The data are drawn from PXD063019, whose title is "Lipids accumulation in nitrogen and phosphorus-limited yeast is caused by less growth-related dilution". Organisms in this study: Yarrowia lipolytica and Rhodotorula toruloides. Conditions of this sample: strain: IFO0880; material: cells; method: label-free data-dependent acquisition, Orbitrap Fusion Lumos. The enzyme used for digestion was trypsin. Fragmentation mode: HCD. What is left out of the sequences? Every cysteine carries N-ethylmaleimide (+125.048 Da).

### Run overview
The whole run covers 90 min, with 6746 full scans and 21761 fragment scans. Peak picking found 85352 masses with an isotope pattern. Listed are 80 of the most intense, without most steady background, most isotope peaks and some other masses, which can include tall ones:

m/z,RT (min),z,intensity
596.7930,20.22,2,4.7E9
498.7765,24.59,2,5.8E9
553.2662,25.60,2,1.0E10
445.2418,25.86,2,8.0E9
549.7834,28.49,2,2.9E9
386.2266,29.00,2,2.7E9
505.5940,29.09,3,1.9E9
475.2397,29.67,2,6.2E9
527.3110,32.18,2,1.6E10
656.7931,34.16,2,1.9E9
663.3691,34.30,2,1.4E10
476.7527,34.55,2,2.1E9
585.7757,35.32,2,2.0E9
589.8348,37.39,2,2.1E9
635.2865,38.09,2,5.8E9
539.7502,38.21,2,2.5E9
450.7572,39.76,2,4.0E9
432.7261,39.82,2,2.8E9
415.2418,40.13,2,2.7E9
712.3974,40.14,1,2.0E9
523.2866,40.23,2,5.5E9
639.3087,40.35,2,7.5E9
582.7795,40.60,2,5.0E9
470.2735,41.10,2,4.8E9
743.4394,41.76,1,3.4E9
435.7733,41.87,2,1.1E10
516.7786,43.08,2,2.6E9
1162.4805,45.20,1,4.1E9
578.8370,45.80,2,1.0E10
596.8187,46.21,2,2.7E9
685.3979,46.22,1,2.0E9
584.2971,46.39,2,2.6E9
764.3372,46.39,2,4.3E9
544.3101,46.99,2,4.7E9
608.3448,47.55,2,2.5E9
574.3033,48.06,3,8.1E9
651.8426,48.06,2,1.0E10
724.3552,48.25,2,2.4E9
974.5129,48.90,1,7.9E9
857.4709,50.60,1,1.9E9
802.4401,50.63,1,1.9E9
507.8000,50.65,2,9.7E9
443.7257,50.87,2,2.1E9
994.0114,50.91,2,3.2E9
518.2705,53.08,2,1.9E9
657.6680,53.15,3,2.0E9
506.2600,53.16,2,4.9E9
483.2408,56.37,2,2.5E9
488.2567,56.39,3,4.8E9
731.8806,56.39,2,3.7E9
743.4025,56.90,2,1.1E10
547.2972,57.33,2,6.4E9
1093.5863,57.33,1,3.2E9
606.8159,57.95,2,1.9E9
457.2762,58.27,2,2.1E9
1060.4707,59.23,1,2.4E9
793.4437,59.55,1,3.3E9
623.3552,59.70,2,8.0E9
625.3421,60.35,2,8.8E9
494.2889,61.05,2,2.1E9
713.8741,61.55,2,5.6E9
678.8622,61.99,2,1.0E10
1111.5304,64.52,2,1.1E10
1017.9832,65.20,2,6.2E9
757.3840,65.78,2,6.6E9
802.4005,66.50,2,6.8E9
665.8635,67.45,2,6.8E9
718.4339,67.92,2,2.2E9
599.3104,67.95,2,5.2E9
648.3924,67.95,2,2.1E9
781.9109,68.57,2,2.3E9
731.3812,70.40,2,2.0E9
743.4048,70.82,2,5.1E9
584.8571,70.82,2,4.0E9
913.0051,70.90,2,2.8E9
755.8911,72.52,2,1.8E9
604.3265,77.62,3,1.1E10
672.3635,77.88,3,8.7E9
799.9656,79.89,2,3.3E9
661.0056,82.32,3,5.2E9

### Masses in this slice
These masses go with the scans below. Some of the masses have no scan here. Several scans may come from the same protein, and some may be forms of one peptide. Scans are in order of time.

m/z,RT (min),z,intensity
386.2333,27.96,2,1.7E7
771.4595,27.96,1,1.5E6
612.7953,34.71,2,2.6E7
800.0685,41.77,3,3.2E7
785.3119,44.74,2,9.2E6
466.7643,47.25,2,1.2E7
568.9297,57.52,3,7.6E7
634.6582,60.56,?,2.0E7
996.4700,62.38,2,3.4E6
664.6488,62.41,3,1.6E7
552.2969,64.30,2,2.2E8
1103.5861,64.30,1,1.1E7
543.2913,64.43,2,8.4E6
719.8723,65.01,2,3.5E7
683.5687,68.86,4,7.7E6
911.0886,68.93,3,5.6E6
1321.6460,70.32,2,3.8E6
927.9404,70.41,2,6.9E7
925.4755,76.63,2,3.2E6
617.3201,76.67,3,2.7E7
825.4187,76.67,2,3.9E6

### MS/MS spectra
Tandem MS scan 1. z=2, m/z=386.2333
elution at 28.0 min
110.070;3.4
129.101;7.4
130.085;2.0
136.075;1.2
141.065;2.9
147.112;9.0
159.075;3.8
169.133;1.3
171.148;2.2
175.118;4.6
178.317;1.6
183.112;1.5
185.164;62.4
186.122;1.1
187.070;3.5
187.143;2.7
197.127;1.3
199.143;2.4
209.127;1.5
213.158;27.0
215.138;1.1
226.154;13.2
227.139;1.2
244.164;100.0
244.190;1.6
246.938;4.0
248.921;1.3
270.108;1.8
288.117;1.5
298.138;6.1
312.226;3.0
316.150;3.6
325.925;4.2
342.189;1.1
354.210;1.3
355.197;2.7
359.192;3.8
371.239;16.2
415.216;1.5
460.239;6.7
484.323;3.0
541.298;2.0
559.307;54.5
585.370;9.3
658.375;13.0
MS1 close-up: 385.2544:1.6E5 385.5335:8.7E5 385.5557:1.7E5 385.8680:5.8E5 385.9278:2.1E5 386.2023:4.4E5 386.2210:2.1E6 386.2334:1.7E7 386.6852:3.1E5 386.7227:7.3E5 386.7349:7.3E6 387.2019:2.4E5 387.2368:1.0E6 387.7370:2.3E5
Assigned peaks: 244.164 is y2+ | 185.164 is a2+ | 559.307 is y5+ | 213.158 is b2+ | 226.154 is y2-H2O+ | 658.375 is y6+ | 147.112 is y1+ | 129.101 is y1-H2O+ | 460.239 is y4+ | 298.138 is internal VTD-H2O | 359.192 is y3+ | 316.150 is internal VTD | 312.226 is b3+ | 199.143 is internal VV | 171.148 is internal VV-CO | 541.298 is y5-H2O+ | 130.085 is y1-NH3+ | 415.216 is internal VVTD | 227.139 is y2-NH3+
Likeliest peptide: LVVTDPK
How sure: 0.99

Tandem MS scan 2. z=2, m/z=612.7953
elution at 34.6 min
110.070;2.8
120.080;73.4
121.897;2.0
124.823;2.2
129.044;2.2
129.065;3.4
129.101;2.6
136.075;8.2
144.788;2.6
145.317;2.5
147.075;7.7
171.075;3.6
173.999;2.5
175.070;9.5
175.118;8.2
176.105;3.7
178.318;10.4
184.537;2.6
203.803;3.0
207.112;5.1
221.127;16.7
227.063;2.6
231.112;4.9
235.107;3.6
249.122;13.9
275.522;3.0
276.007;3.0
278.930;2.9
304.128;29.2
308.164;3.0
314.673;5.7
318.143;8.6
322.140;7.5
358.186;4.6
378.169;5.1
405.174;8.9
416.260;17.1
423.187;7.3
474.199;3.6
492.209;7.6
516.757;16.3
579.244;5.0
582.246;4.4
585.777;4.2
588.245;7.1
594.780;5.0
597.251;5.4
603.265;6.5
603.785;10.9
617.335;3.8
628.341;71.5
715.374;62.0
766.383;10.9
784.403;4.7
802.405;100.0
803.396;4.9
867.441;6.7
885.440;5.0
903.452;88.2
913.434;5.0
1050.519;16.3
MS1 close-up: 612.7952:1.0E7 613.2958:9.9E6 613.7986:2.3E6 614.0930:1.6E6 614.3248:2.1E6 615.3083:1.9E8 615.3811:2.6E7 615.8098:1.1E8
Assigned peaks: 802.405 is y7+ | 903.452 is y8+ | 120.080 is imm F | 628.341 is y5+ | 715.374 is y6+ | 304.128 is b3-H2O+ | 416.260 is y3+ | 221.127 is internal FT-CO | 516.757 is y9-H2O++ | 1050.519 is y9+ | 249.122 is internal FT | 603.785 is p-H2O++ | 175.070 is b2+ | 405.174 is b4-H2O+ | 175.118 is y1+ | 147.075 is a2+ | 492.209 is b5-H2O+ | 322.140 is b3+ | 423.187 is b4+ | 314.673 is y5++ | 597.251 is b6+ | 207.112 is internal SF-CO | 579.244 is b6-H2O+ | 885.440 is y8-H2O+ | 231.112 is internal FT-H2O | 784.403 is y7-H2O+ | 358.186 is y6++ | 235.107 is internal SF
Likeliest peptide: SSFTSSPDLQR
How sure: 0.99

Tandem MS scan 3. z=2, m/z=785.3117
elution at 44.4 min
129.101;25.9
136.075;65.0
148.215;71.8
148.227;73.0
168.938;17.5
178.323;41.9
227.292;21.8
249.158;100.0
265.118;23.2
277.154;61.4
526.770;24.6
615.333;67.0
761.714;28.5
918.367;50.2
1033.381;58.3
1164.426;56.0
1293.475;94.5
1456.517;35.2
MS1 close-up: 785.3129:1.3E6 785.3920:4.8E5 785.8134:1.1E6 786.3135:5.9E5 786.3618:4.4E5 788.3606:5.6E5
Assigned peaks: 249.158 is a2+ | 1293.475 is y10+ | 136.075 is imm Y | 277.154 is b2+ | 1033.381 is y8+ | 1164.426 is y9+ | 918.367 is y7+ | 1456.517 is y11+ | 129.101 is y1-H2O+
Likeliest peptide: IYEMDCDANENK
How sure: 0.90

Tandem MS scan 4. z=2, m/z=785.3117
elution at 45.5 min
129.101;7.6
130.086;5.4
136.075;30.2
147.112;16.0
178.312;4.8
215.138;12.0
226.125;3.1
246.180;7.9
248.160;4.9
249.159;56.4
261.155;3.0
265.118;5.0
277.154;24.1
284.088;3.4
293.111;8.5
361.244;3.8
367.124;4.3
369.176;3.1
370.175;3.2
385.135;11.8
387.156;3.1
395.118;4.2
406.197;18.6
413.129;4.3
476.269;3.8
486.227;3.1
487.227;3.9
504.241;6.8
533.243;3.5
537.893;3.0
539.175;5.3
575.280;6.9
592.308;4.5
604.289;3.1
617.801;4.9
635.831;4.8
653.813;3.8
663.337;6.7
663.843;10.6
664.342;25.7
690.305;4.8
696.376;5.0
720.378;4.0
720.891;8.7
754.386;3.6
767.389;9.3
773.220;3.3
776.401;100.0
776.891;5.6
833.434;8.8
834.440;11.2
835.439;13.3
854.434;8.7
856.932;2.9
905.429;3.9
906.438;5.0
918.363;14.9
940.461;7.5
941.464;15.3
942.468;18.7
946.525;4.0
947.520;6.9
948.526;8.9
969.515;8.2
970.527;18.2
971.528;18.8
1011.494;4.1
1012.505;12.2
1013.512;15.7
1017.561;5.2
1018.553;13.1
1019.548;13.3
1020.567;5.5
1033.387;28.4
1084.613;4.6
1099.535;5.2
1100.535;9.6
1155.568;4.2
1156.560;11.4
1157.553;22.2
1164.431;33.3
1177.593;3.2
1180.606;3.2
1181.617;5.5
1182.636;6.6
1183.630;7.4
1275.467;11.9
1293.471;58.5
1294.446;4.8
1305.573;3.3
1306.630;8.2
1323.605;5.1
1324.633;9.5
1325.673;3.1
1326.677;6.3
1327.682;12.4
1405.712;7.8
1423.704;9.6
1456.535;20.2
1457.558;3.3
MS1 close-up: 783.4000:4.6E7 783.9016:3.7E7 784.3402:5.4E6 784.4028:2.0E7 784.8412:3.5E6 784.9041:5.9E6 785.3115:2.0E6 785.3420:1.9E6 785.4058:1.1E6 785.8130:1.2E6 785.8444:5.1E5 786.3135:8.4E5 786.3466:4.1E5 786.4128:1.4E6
The same precursor as scan 3. Shared peaks include scan 3's b2+, y7+, y8+, y9+, y10+ and y11+.
Assigned peaks: 1293.471 is y10+ | 249.159 is a2+ | 1164.431 is y9+ | 136.075 is imm Y | 1033.387 is y8+ | 277.154 is b2+ | 1456.535 is y11+ | 406.197 is b3+ | 147.112 is y1+ | 918.363 is y7+ | 1275.467 is y10-H2O+ | 129.101 is y1-H2O+ | 575.280 is y5+ | 504.241 is y4+ | 130.086 is y1-NH3+ | 690.305 is y6+ | 486.227 is y4-H2O+ | 261.155 is y2+
Likeliest peptide: IYEMDCDANENK
How sure: 0.99

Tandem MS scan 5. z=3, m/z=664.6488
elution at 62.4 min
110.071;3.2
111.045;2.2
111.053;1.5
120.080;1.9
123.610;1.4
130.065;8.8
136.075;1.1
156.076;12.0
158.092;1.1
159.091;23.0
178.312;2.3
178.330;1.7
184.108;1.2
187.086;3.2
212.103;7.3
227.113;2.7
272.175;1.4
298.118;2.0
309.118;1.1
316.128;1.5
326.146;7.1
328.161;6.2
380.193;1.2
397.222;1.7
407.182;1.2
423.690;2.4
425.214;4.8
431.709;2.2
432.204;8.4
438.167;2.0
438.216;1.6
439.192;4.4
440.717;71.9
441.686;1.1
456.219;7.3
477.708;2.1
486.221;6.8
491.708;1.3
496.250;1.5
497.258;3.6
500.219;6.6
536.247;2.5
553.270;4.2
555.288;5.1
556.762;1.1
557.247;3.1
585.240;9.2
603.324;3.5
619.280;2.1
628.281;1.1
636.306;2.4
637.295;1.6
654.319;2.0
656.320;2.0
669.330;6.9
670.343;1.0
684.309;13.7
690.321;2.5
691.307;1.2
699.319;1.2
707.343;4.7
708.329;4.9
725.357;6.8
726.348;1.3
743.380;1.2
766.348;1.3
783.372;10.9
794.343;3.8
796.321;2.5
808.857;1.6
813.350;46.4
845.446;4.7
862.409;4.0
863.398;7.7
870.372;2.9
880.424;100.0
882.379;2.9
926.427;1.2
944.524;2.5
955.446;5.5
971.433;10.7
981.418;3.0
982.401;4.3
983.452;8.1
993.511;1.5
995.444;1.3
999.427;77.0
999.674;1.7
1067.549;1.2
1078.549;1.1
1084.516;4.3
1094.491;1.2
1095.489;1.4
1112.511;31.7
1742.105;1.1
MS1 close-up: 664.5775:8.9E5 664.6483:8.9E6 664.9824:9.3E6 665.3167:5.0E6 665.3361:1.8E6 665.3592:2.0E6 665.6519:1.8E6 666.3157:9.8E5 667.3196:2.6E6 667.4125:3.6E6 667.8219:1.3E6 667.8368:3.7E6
Assigned peaks: 880.424 is y8+ | 999.427 is b8+ | 440.717 is y8++ | 813.350 is b7+ | 1112.511 is b9+ | 159.091 is imm W | 684.309 is b6+ | 156.076 is y1+ | 783.372 is y7+ | 971.433 is a8+ | 585.240 is b5+ | 432.204 is y8-NH3++ | 863.398 is y8-NH3+ | 456.219 is y4+ | 212.103 is internal PN | 326.146 is internal PNN | 669.330 is y6+ | 500.219 is b8++ | 328.161 is y3+ | 555.288 is y5+ | 425.214 is internal PNNV | 439.192 is y4-NH3+ | 1084.516 is a9+ | 982.401 is b8-NH3+ | 553.270 is internal PNNVQ | 862.409 is y8-H2O+ | 497.258 is y9++ | 110.071 is imm H | 557.247 is a5+ | 981.418 is b8-H2O+ | 227.113 is y2+ | 796.321 is b7-NH3+ | 431.709 is y8-H2O++ | 654.319 is internal PNNVQT | 298.118 is internal EW-H2O | 120.080 is imm F | 397.222 is internal WIP | 316.128 is internal EW | 993.511 is y9+ | 1095.489 is b9-NH3+ | 491.708 is b8-NH3++ | 766.348 is y7-NH3+ | 407.182 is b7++ | 184.108 is internal PN-CO | 556.762 is b9++ | 158.092 is a2+
Likeliest peptide: NADHFVEWIPNNVQTAH
How sure: 0.99

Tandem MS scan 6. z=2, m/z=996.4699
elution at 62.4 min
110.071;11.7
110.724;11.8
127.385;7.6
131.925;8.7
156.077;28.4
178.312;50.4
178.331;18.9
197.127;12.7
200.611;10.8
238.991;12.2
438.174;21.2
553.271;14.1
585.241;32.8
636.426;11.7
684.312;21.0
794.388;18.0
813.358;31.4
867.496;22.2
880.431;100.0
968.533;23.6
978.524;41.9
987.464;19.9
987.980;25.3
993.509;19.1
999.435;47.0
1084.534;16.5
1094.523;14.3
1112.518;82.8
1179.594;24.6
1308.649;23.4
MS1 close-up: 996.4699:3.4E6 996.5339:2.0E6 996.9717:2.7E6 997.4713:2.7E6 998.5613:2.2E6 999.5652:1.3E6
Same neutral mass as scan 5, at another charge and at about the same time. Recurring here: that scan's b5+, b6+, b7+, b8+, b9+, y1+, y8+ and y9+.
Assigned peaks: 880.431 is y8+ | 1112.518 is b9+ | 999.435 is b8+ | 585.241 is b5+ | 813.358 is b7+ | 156.077 is y1+ | 1179.594 is y10+ | 1308.649 is y11+ | 438.174 is b4+ | 684.312 is b6+ | 987.464 is p-H2O++ | 993.509 is y9+ | 553.271 is internal PNNVQ | 110.071 is imm H
Likeliest peptide: NADHFVEWIPNNVQTAH
How sure: 0.90

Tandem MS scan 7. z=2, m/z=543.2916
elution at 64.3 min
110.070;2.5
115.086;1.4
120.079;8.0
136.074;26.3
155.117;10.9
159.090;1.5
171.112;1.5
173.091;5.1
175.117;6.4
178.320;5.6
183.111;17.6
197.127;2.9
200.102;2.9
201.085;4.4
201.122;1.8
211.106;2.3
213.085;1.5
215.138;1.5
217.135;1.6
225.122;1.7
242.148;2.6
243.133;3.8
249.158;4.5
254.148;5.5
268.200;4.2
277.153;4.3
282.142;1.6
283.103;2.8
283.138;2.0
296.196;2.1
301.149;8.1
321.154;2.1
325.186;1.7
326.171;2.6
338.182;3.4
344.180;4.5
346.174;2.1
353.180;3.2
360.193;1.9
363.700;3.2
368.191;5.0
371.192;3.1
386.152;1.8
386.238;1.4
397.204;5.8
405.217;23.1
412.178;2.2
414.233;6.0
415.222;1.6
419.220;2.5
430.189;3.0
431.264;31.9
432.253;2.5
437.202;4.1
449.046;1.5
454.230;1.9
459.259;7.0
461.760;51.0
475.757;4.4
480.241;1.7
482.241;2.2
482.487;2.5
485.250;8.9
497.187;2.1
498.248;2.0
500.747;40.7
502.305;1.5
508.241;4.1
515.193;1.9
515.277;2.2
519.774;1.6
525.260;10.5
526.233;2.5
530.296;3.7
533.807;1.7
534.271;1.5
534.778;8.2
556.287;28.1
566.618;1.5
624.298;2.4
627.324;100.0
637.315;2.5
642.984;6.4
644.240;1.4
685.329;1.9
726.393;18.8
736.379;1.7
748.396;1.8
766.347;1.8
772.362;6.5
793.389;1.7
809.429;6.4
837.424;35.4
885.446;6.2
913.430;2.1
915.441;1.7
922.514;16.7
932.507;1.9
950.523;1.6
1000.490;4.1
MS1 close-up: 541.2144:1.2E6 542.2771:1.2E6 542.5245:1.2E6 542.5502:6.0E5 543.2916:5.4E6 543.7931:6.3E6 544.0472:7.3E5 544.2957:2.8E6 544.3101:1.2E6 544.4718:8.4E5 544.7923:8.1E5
Assigned peaks: 627.324 is y5+ | 461.760 is y8++ | 431.264 is a4+ | 556.287 is y4+ | 136.074 is imm Y | 405.217 is y7++ | 726.393 is y6+ | 183.111 is internal T(-18.01)V | 922.514 is y8+ | 155.117 is internal T(-18.01)V-CO | 485.250 is y3+ | 534.778 is p-NH3++ | 120.079 is imm F | 459.259 is b4+ | 809.429 is y7+ | 175.117 is y1+ | 254.148 is internal T(-18.01)VA | 249.158 is a2+ | 277.153 is b2+ | 530.296 is b5+ | 338.182 is y2+ | 363.700 is y6++ | 197.127 is internal LT(-18.01) | 242.148 is internal VAA | 296.196 is internal LT(-18.01)V | 321.154 is y2-NH3+ | 360.193 is b3+ | 748.396 is b7+ | 325.186 is internal T(-18.01)VAA | 171.112 is internal VA | 502.305 is a5+
Likeliest peptide: YLT(-18.01)VAAFYR
How sure: 0.90

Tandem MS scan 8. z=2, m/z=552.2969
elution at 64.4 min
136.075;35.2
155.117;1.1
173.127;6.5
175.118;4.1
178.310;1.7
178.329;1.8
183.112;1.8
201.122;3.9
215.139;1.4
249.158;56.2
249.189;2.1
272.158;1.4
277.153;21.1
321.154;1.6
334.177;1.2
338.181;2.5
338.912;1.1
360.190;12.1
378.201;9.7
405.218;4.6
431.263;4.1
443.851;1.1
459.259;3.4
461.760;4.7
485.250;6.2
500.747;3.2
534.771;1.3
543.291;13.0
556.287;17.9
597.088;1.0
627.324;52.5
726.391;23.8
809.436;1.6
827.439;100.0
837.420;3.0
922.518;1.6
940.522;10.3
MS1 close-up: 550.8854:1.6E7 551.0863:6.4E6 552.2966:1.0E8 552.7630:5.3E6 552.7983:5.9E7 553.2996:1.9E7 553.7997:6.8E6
Against scan 7, the neutral mass is about 18.01 Da heavier. Shared peaks include scan 7's b2+, y1+, y2+, y3+, y4+, y5+ and y6+. Shifted by that mass: scan 7's b3+ to 378.201, y7+ to 827.439, y8+ to 940.522.
Assigned peaks: 827.439 is y7+ | 249.158 is a2+ | 627.324 is y5+ | 136.075 is imm Y | 726.391 is y6+ | 277.153 is b2+ | 556.287 is y4+ | 543.291 is p-H2O++ | 360.190 is b3-H2O+ | 940.522 is y8+ | 378.201 is b3+ | 173.127 is internal TV-CO | 485.250 is y3+ | 461.760 is y8-H2O++ | 405.218 is y7-H2O++ | 175.118 is y1+ | 201.122 is internal TV | 459.259 is b4-H2O+ | 338.181 is y2+ | 183.112 is internal TV-H2O | 922.518 is y8-H2O+ | 321.154 is y2-NH3+ | 215.139 is internal LT | 272.158 is internal TVA
Likeliest peptide: YLTVAAFYR
How sure: 0.99

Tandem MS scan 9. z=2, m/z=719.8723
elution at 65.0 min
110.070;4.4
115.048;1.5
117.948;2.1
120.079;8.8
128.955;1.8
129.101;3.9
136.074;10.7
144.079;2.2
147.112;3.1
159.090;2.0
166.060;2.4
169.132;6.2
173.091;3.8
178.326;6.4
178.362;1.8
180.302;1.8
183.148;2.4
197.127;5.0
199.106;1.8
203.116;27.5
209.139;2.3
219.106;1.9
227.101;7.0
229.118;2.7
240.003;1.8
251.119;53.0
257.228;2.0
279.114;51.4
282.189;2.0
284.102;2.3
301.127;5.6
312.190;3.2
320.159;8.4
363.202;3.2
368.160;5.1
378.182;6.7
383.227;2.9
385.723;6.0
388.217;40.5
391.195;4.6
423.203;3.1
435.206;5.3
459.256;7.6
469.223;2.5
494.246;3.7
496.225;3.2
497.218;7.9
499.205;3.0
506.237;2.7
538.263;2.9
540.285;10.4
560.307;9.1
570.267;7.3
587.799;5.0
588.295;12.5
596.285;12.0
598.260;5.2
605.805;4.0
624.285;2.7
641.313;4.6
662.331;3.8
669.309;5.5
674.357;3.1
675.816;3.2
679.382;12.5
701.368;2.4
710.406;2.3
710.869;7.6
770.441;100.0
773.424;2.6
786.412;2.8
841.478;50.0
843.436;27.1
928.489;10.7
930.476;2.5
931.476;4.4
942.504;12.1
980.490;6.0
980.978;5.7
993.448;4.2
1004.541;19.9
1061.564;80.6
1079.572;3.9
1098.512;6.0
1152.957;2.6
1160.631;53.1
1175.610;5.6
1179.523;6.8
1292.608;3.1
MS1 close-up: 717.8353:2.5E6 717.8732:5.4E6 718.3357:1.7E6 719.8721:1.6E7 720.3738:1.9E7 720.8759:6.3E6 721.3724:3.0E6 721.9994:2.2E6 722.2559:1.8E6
Assigned peaks: 770.441 is y8+ | 1061.564 is y11+ | 1160.631 is y12+ | 251.119 is a2+ | 279.114 is b2+ | 841.478 is y9+ | 388.217 is y4+ | 1004.541 is y10+ | 136.074 is imm Y | 560.307 is y6+ | 120.079 is imm F | 320.159 is internal VGY | 459.256 is y5+ | 710.869 is p-H2O++ | 378.182 is b3+ | 980.490 is b9+ | 385.723 is y8++ | 669.309 is b6+ | 435.206 is b4+ | 598.260 is b5+ | 391.195 is internal VGYA | 641.313 is a6+ | 129.101 is y1-H2O+ | 173.091 is internal TA | 312.190 is internal PLT | 147.112 is y1+ | 383.227 is internal APLT
Likeliest peptide: FMVGYAPLTAPGSK
How sure: 0.99

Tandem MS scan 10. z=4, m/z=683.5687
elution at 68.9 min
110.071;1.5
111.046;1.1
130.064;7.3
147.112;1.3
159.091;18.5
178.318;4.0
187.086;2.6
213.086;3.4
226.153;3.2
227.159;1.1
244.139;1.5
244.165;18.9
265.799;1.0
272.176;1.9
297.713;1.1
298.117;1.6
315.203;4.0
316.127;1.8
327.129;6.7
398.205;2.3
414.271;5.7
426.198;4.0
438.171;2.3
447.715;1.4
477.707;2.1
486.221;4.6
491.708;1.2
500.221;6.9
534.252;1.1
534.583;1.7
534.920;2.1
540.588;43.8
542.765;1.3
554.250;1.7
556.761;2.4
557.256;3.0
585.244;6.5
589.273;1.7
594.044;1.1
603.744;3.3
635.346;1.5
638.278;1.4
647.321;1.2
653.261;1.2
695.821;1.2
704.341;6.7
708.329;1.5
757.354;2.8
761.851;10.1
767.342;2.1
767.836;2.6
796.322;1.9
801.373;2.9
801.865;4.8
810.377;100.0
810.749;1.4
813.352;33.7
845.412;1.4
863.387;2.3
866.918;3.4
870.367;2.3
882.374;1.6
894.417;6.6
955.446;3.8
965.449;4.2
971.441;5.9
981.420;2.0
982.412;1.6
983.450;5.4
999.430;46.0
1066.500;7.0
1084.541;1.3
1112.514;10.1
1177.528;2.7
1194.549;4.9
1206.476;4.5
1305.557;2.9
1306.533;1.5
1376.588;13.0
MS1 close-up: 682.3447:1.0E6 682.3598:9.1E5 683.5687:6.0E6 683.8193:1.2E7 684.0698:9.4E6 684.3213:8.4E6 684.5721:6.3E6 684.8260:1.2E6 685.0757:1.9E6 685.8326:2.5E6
Compared with scan 6, the neutral mass is about 739.32 Da heavier. The peaks in common include scan 6's b4+, b5+, b7+, b8+ and b9+.
Assigned peaks: 810.377 is y14++ | 999.430 is b8+ | 540.588 is y14+++ | 813.352 is b7+ | 244.165 is y2+ | 159.091 is imm W | 761.851 is y13++ | 1112.514 is b9+ | 1066.500 is y9+ | 500.221 is b8++ | 327.129 is internal PN(+0.98)N | 704.341 is y12++ | 894.417 is y7+ | 585.244 is b5+ | 971.441 is a8+ | 414.271 is y4+ | 1194.549 is y10+ | 801.865 is y14-NH3++ | 965.449 is y8+ | 315.203 is y3+ | 426.198 is internal PN(+0.98)NV | 213.086 is internal PN(+0.98) | 866.918 is y15++ | 226.153 is y2-H2O+ | 801.373 is y14-H2O++ | 757.354 is y6+ | 1177.528 is y10-NH3+ | 556.761 is b9++ | 438.171 is b4+ | 981.420 is b8-H2O+ | 796.322 is b7-NH3+ | 316.127 is internal EW | 589.273 is y10-NH3++ | 298.117 is internal EW-H2O | 982.412 is b8-NH3+ | 110.071 is imm H | 447.715 is y7++ | 147.112 is y1+ | 695.821 is y12-NH3++ | 491.708 is b8-NH3++ | 647.321 is y11++
Likeliest peptide: NADHFVEWIPN(+0.98)NVQTAHCDVAPK
How sure: 0.85
Other contenders: NADHFVEWIPNN(+0.98)VQTAHCDVAPK [0.10]
Same sequence; the site is what is uncertain.

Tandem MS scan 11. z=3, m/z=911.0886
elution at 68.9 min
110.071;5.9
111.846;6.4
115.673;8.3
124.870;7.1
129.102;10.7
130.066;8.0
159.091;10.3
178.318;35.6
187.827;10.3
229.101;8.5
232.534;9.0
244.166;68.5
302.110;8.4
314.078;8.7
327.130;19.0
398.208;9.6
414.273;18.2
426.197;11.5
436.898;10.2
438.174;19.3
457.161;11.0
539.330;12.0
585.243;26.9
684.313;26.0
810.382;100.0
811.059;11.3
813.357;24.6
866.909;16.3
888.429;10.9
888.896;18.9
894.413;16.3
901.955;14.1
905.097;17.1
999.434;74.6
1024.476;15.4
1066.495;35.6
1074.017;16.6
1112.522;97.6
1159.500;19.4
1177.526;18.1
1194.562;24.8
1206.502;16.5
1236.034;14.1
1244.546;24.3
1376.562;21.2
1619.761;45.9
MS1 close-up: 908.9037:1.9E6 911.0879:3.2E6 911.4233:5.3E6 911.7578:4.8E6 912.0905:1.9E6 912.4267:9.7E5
Same neutral mass as scan 10, at another charge and at about the same time. The peaks in common include that scan's b9+, y2+, y4+, y7+, y9+, y10+, y14++ and y15++.
Assigned peaks: 810.382 is y14++ | 1112.522 is b9+ | 999.434 is b8+ | 244.166 is y2+ | 1619.761 is y14+ | 1066.495 is y9+ | 585.243 is b5+ | 684.313 is b6+ | 1194.562 is y10+ | 813.357 is b7+ | 1244.546 is b21++ | 1159.500 is b19++ | 438.174 is b4+ | 327.130 is internal PN(+0.98)N | 414.273 is y4+ | 1177.526 is y10-NH3+ | 905.097 is p-H2O+++ | 1074.017 is y18++ | 894.413 is y7+ | 866.909 is y15++ | 1024.476 is y17++ | 1236.034 is b21-NH3++ | 426.197 is internal PN(+0.98)NV | 811.059 is y20+++ | 129.102 is y1-H2O+ | 159.091 is imm W | 110.071 is imm H
Likeliest peptide: NADHFVEWIPN(+0.98)NVQTAHCDVAPK
How sure: 0.55
Other contenders: NADHFVEWIPNN(+0.98)VQTAHCDVAPK [0.40]
Same sequence; the site is what is uncertain.

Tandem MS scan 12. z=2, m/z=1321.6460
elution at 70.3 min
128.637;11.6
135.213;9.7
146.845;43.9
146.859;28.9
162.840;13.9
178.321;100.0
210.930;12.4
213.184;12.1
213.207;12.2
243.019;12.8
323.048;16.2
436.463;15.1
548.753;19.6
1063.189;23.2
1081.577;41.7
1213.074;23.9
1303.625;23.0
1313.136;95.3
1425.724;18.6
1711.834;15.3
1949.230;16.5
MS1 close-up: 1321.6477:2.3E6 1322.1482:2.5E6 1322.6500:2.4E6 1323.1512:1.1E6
Assigned peaks: 1313.136 is p-NH3++ | 1081.577 is b11+ | 1213.074 is b24++ | 1425.724 is b14+ | 1711.834 is b17+
Likeliest peptide: AGPLGGLFRPDNMVSAQNGAGNNWAK
How sure: 0.60

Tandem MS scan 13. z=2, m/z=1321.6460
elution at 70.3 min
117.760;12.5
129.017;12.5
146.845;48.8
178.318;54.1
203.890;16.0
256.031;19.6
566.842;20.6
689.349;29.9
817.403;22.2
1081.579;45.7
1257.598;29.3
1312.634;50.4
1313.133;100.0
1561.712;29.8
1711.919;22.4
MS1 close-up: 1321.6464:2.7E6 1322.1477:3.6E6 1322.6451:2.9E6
Assigned peaks: 1313.133 is p-NH3++ | 1312.634 is p-H2O++ | 1081.579 is b11+ | 689.349 is y6+ | 1561.712 is y15+ | 1257.598 is y24++ | 817.403 is y8+
Likeliest peptide: AGPLGGLFRPDNMVSAQNGAGNNWAK
How sure: 0.60

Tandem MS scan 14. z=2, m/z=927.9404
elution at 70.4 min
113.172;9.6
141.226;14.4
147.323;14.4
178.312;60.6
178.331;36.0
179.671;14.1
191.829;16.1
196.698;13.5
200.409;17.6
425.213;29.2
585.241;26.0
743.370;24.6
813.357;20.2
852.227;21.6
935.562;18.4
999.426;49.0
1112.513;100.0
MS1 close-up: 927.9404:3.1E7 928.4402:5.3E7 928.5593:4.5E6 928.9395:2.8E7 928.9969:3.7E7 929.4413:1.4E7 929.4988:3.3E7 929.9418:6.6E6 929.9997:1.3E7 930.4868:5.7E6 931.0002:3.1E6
Against scan 5, the neutral mass is about 137.06 Da lighter. The peaks in common include that scan's b5+, b7+, b8+ and b9+. Moved by the same mass: scan 5's y8+ to 743.370 (y7+ here).
Assigned peaks: 1112.513 is b9+ | 999.426 is b8+ | 425.213 is internal PNNV | 585.241 is b5+ | 743.370 is y7+ | 813.357 is b7+
Likeliest peptide: NADHFVEWIPNNVQTA
How sure: 0.90

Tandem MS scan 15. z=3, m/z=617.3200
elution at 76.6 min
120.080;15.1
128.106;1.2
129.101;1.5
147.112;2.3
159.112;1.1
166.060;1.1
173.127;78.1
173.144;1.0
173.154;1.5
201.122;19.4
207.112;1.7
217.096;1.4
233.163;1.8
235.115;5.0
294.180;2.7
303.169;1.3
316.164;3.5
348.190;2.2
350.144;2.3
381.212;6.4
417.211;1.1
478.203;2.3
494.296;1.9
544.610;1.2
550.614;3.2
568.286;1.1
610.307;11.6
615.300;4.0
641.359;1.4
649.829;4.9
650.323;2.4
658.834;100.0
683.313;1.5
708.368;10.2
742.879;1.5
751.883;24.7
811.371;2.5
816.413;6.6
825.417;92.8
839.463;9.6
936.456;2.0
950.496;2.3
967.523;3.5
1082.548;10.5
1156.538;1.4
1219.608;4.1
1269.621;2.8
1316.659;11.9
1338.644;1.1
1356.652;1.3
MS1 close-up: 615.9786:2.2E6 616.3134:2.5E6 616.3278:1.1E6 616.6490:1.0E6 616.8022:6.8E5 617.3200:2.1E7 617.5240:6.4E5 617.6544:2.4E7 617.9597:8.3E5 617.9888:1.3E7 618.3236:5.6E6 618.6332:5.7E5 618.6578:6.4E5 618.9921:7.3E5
Assigned peaks: 658.834 is y11++ | 825.417 is y14++ | 173.127 is a2+ | 751.883 is y13++ | 201.122 is b2+ | 120.080 is imm F | 1316.659 is y11+ | 610.307 is y10++ | 1082.548 is y9+ | 708.368 is y12++ | 839.463 is y7+ | 816.413 is y14-H2O++ | 381.212 is y3+ | 649.829 is y11-H2O++ | 1219.608 is y10+ | 967.523 is y8+ | 550.614 is y14+++ | 294.180 is y2+ | 650.323 is y11-NH3++ | 147.112 is y1+ | 350.144 is internal PHD | 478.203 is internal PHDQ | 950.496 is y8-NH3+ | 348.190 is b3+ | 494.296 is y4+ | 129.101 is y1-H2O+ | 742.879 is y13-H2O++ | 641.359 is y5+ | 1356.652 is b12+ | 417.211 is b4-H2O+ | 1338.644 is b12-H2O+
Likeliest peptide: SLFSVPHDQPTFISFK
How sure: 0.99

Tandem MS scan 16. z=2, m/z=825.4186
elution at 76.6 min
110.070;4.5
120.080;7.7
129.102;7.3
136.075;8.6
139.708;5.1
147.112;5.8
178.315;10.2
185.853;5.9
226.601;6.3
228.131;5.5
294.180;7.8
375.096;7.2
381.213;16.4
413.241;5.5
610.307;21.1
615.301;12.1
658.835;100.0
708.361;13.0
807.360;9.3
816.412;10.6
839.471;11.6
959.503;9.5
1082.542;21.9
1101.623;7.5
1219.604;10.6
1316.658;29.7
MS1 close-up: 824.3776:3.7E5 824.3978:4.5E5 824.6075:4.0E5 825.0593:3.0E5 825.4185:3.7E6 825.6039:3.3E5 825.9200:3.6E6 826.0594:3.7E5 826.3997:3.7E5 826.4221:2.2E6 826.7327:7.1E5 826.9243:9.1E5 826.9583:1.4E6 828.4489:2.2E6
Compared with scan 15, this peptide measures about 200.12 Da lighter. The two peak together, so the shorter may have broken off the longer in the ion source. Recurring here: scan 15's y3+, y7+, y9+, y10+, y10++, y11+, y11++ and y12++.
Assigned peaks: 658.835 is y11++ | 1316.658 is y11+ | 1082.542 is y9+ | 610.307 is y10++ | 381.213 is y3+ | 708.361 is y12++ | 839.471 is y7+ | 1219.604 is y10+ | 816.412 is p-H2O++ | 294.180 is y2+ | 120.080 is imm F | 129.102 is y1-H2O+ | 147.112 is y1+ | 110.070 is imm H
Likeliest peptide: FSVPHDQPTFISFK
How sure: 0.99

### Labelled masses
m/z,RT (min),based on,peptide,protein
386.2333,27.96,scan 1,LVVTDPK,BY PROTMAP: gi|342321065|gb|EGU13003.1| Proteophosphoglycan ppg4 [Rhodotorula glutinis ATCC 204091] (A0A0K3CJ11)
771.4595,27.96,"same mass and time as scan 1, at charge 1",LVVTDPK,BY PROTMAP: gi|342321065|gb|EGU13003.1| Proteophosphoglycan ppg4 [Rhodotorula glutinis ATCC 204091] (A0A0K3CJ11)
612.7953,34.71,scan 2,SSFTSSPDLQR,BY PROTMAP: gi|342321065|gb|EGU13003.1| Proteophosphoglycan ppg4 [Rhodotorula glutinis ATCC 204091] (A0A0K3CJ11)
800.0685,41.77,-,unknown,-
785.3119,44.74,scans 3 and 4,IYEMDCDANENK,BY PROTMAP: gi|342321065|gb|EGU13003.1| Proteophosphoglycan ppg4 [Rhodotorula glutinis ATCC 204091] (A0A0K3CJ11)
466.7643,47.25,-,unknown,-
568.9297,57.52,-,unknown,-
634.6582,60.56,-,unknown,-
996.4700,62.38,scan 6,NADHFVEWIPNNVQTAH,Tubulin beta chain (A0A061BKD4)
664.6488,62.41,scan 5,NADHFVEWIPNNVQTAH,Tubulin beta chain (A0A061BKD4)
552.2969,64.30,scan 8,YLTVAAFYR,a variant or close relative of Tubulin beta chain (A0A061BKD4)
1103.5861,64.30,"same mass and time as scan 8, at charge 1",YLTVAAFYR,a variant or close relative of Tubulin beta chain (A0A061BKD4)
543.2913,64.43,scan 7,YLT(-18.01)VAAFYR,a variant or close relative of Tubulin beta chain (A0A061BKD4)
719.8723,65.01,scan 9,FMVGYAPLTAPGSK,Tubulin beta chain (A0A061BKD4)
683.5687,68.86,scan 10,NADHFVEWIPN(+0.98)NVQTAHCDVAPK (site uncertain),Tubulin beta chain (A0A061BKD4)
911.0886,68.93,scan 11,NADHFVEWIPN(+0.98)NVQTAHCDVAPK (site uncertain),Tubulin beta chain (A0A061BKD4)
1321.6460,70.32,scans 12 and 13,AGPLGGLFRPDNMVSAQNGAGNNWAK (uncertain),"a variant or close relative of Tubulin beta chain (A0A061BKD4), if the peptide is right"
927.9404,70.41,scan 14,NADHFVEWIPNNVQTA,Tubulin beta chain (A0A061BKD4)
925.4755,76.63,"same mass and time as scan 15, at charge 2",SLFSVPHDQPTFISFK,BY PROTMAP: gi|342321065|gb|EGU13003.1| Proteophosphoglycan ppg4 [Rhodotorula glutinis ATCC 204091] (A0A0K3CJ11)
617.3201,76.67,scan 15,SLFSVPHDQPTFISFK,BY PROTMAP: gi|342321065|gb|EGU13003.1| Proteophosphoglycan ppg4 [Rhodotorula glutinis ATCC 204091] (A0A0K3CJ11)
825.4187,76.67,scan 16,FSVPHDQPTFISFK,BY PROTMAP: gi|342321065|gb|EGU13003.1| Proteophosphoglycan ppg4 [Rhodotorula glutinis ATCC 204091] (A0A0K3CJ11)

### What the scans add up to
- Scans 1, 2, 3, 4, 15 and 16: 5 peptides of BY PROTMAP: gi|342321065|gb|EGU13003.1| Proteophosphoglycan ppg4 [Rhodotorula glutinis ATCC 204091] (FGENESH: predicted gene_5.587, A0A0K3CJ11). These scans cover residues 356-367, 473-488, 625-631 and 795-805 of its 2510 residues.
- Scans 5, 6, 7, 8, 9, 10, 11 and 14: 5 peptides of Tubulin beta chain (RHTO0S_14e04038g, A0A061BKD4) or of its close relatives. Scans 12 and 13 may belong here too.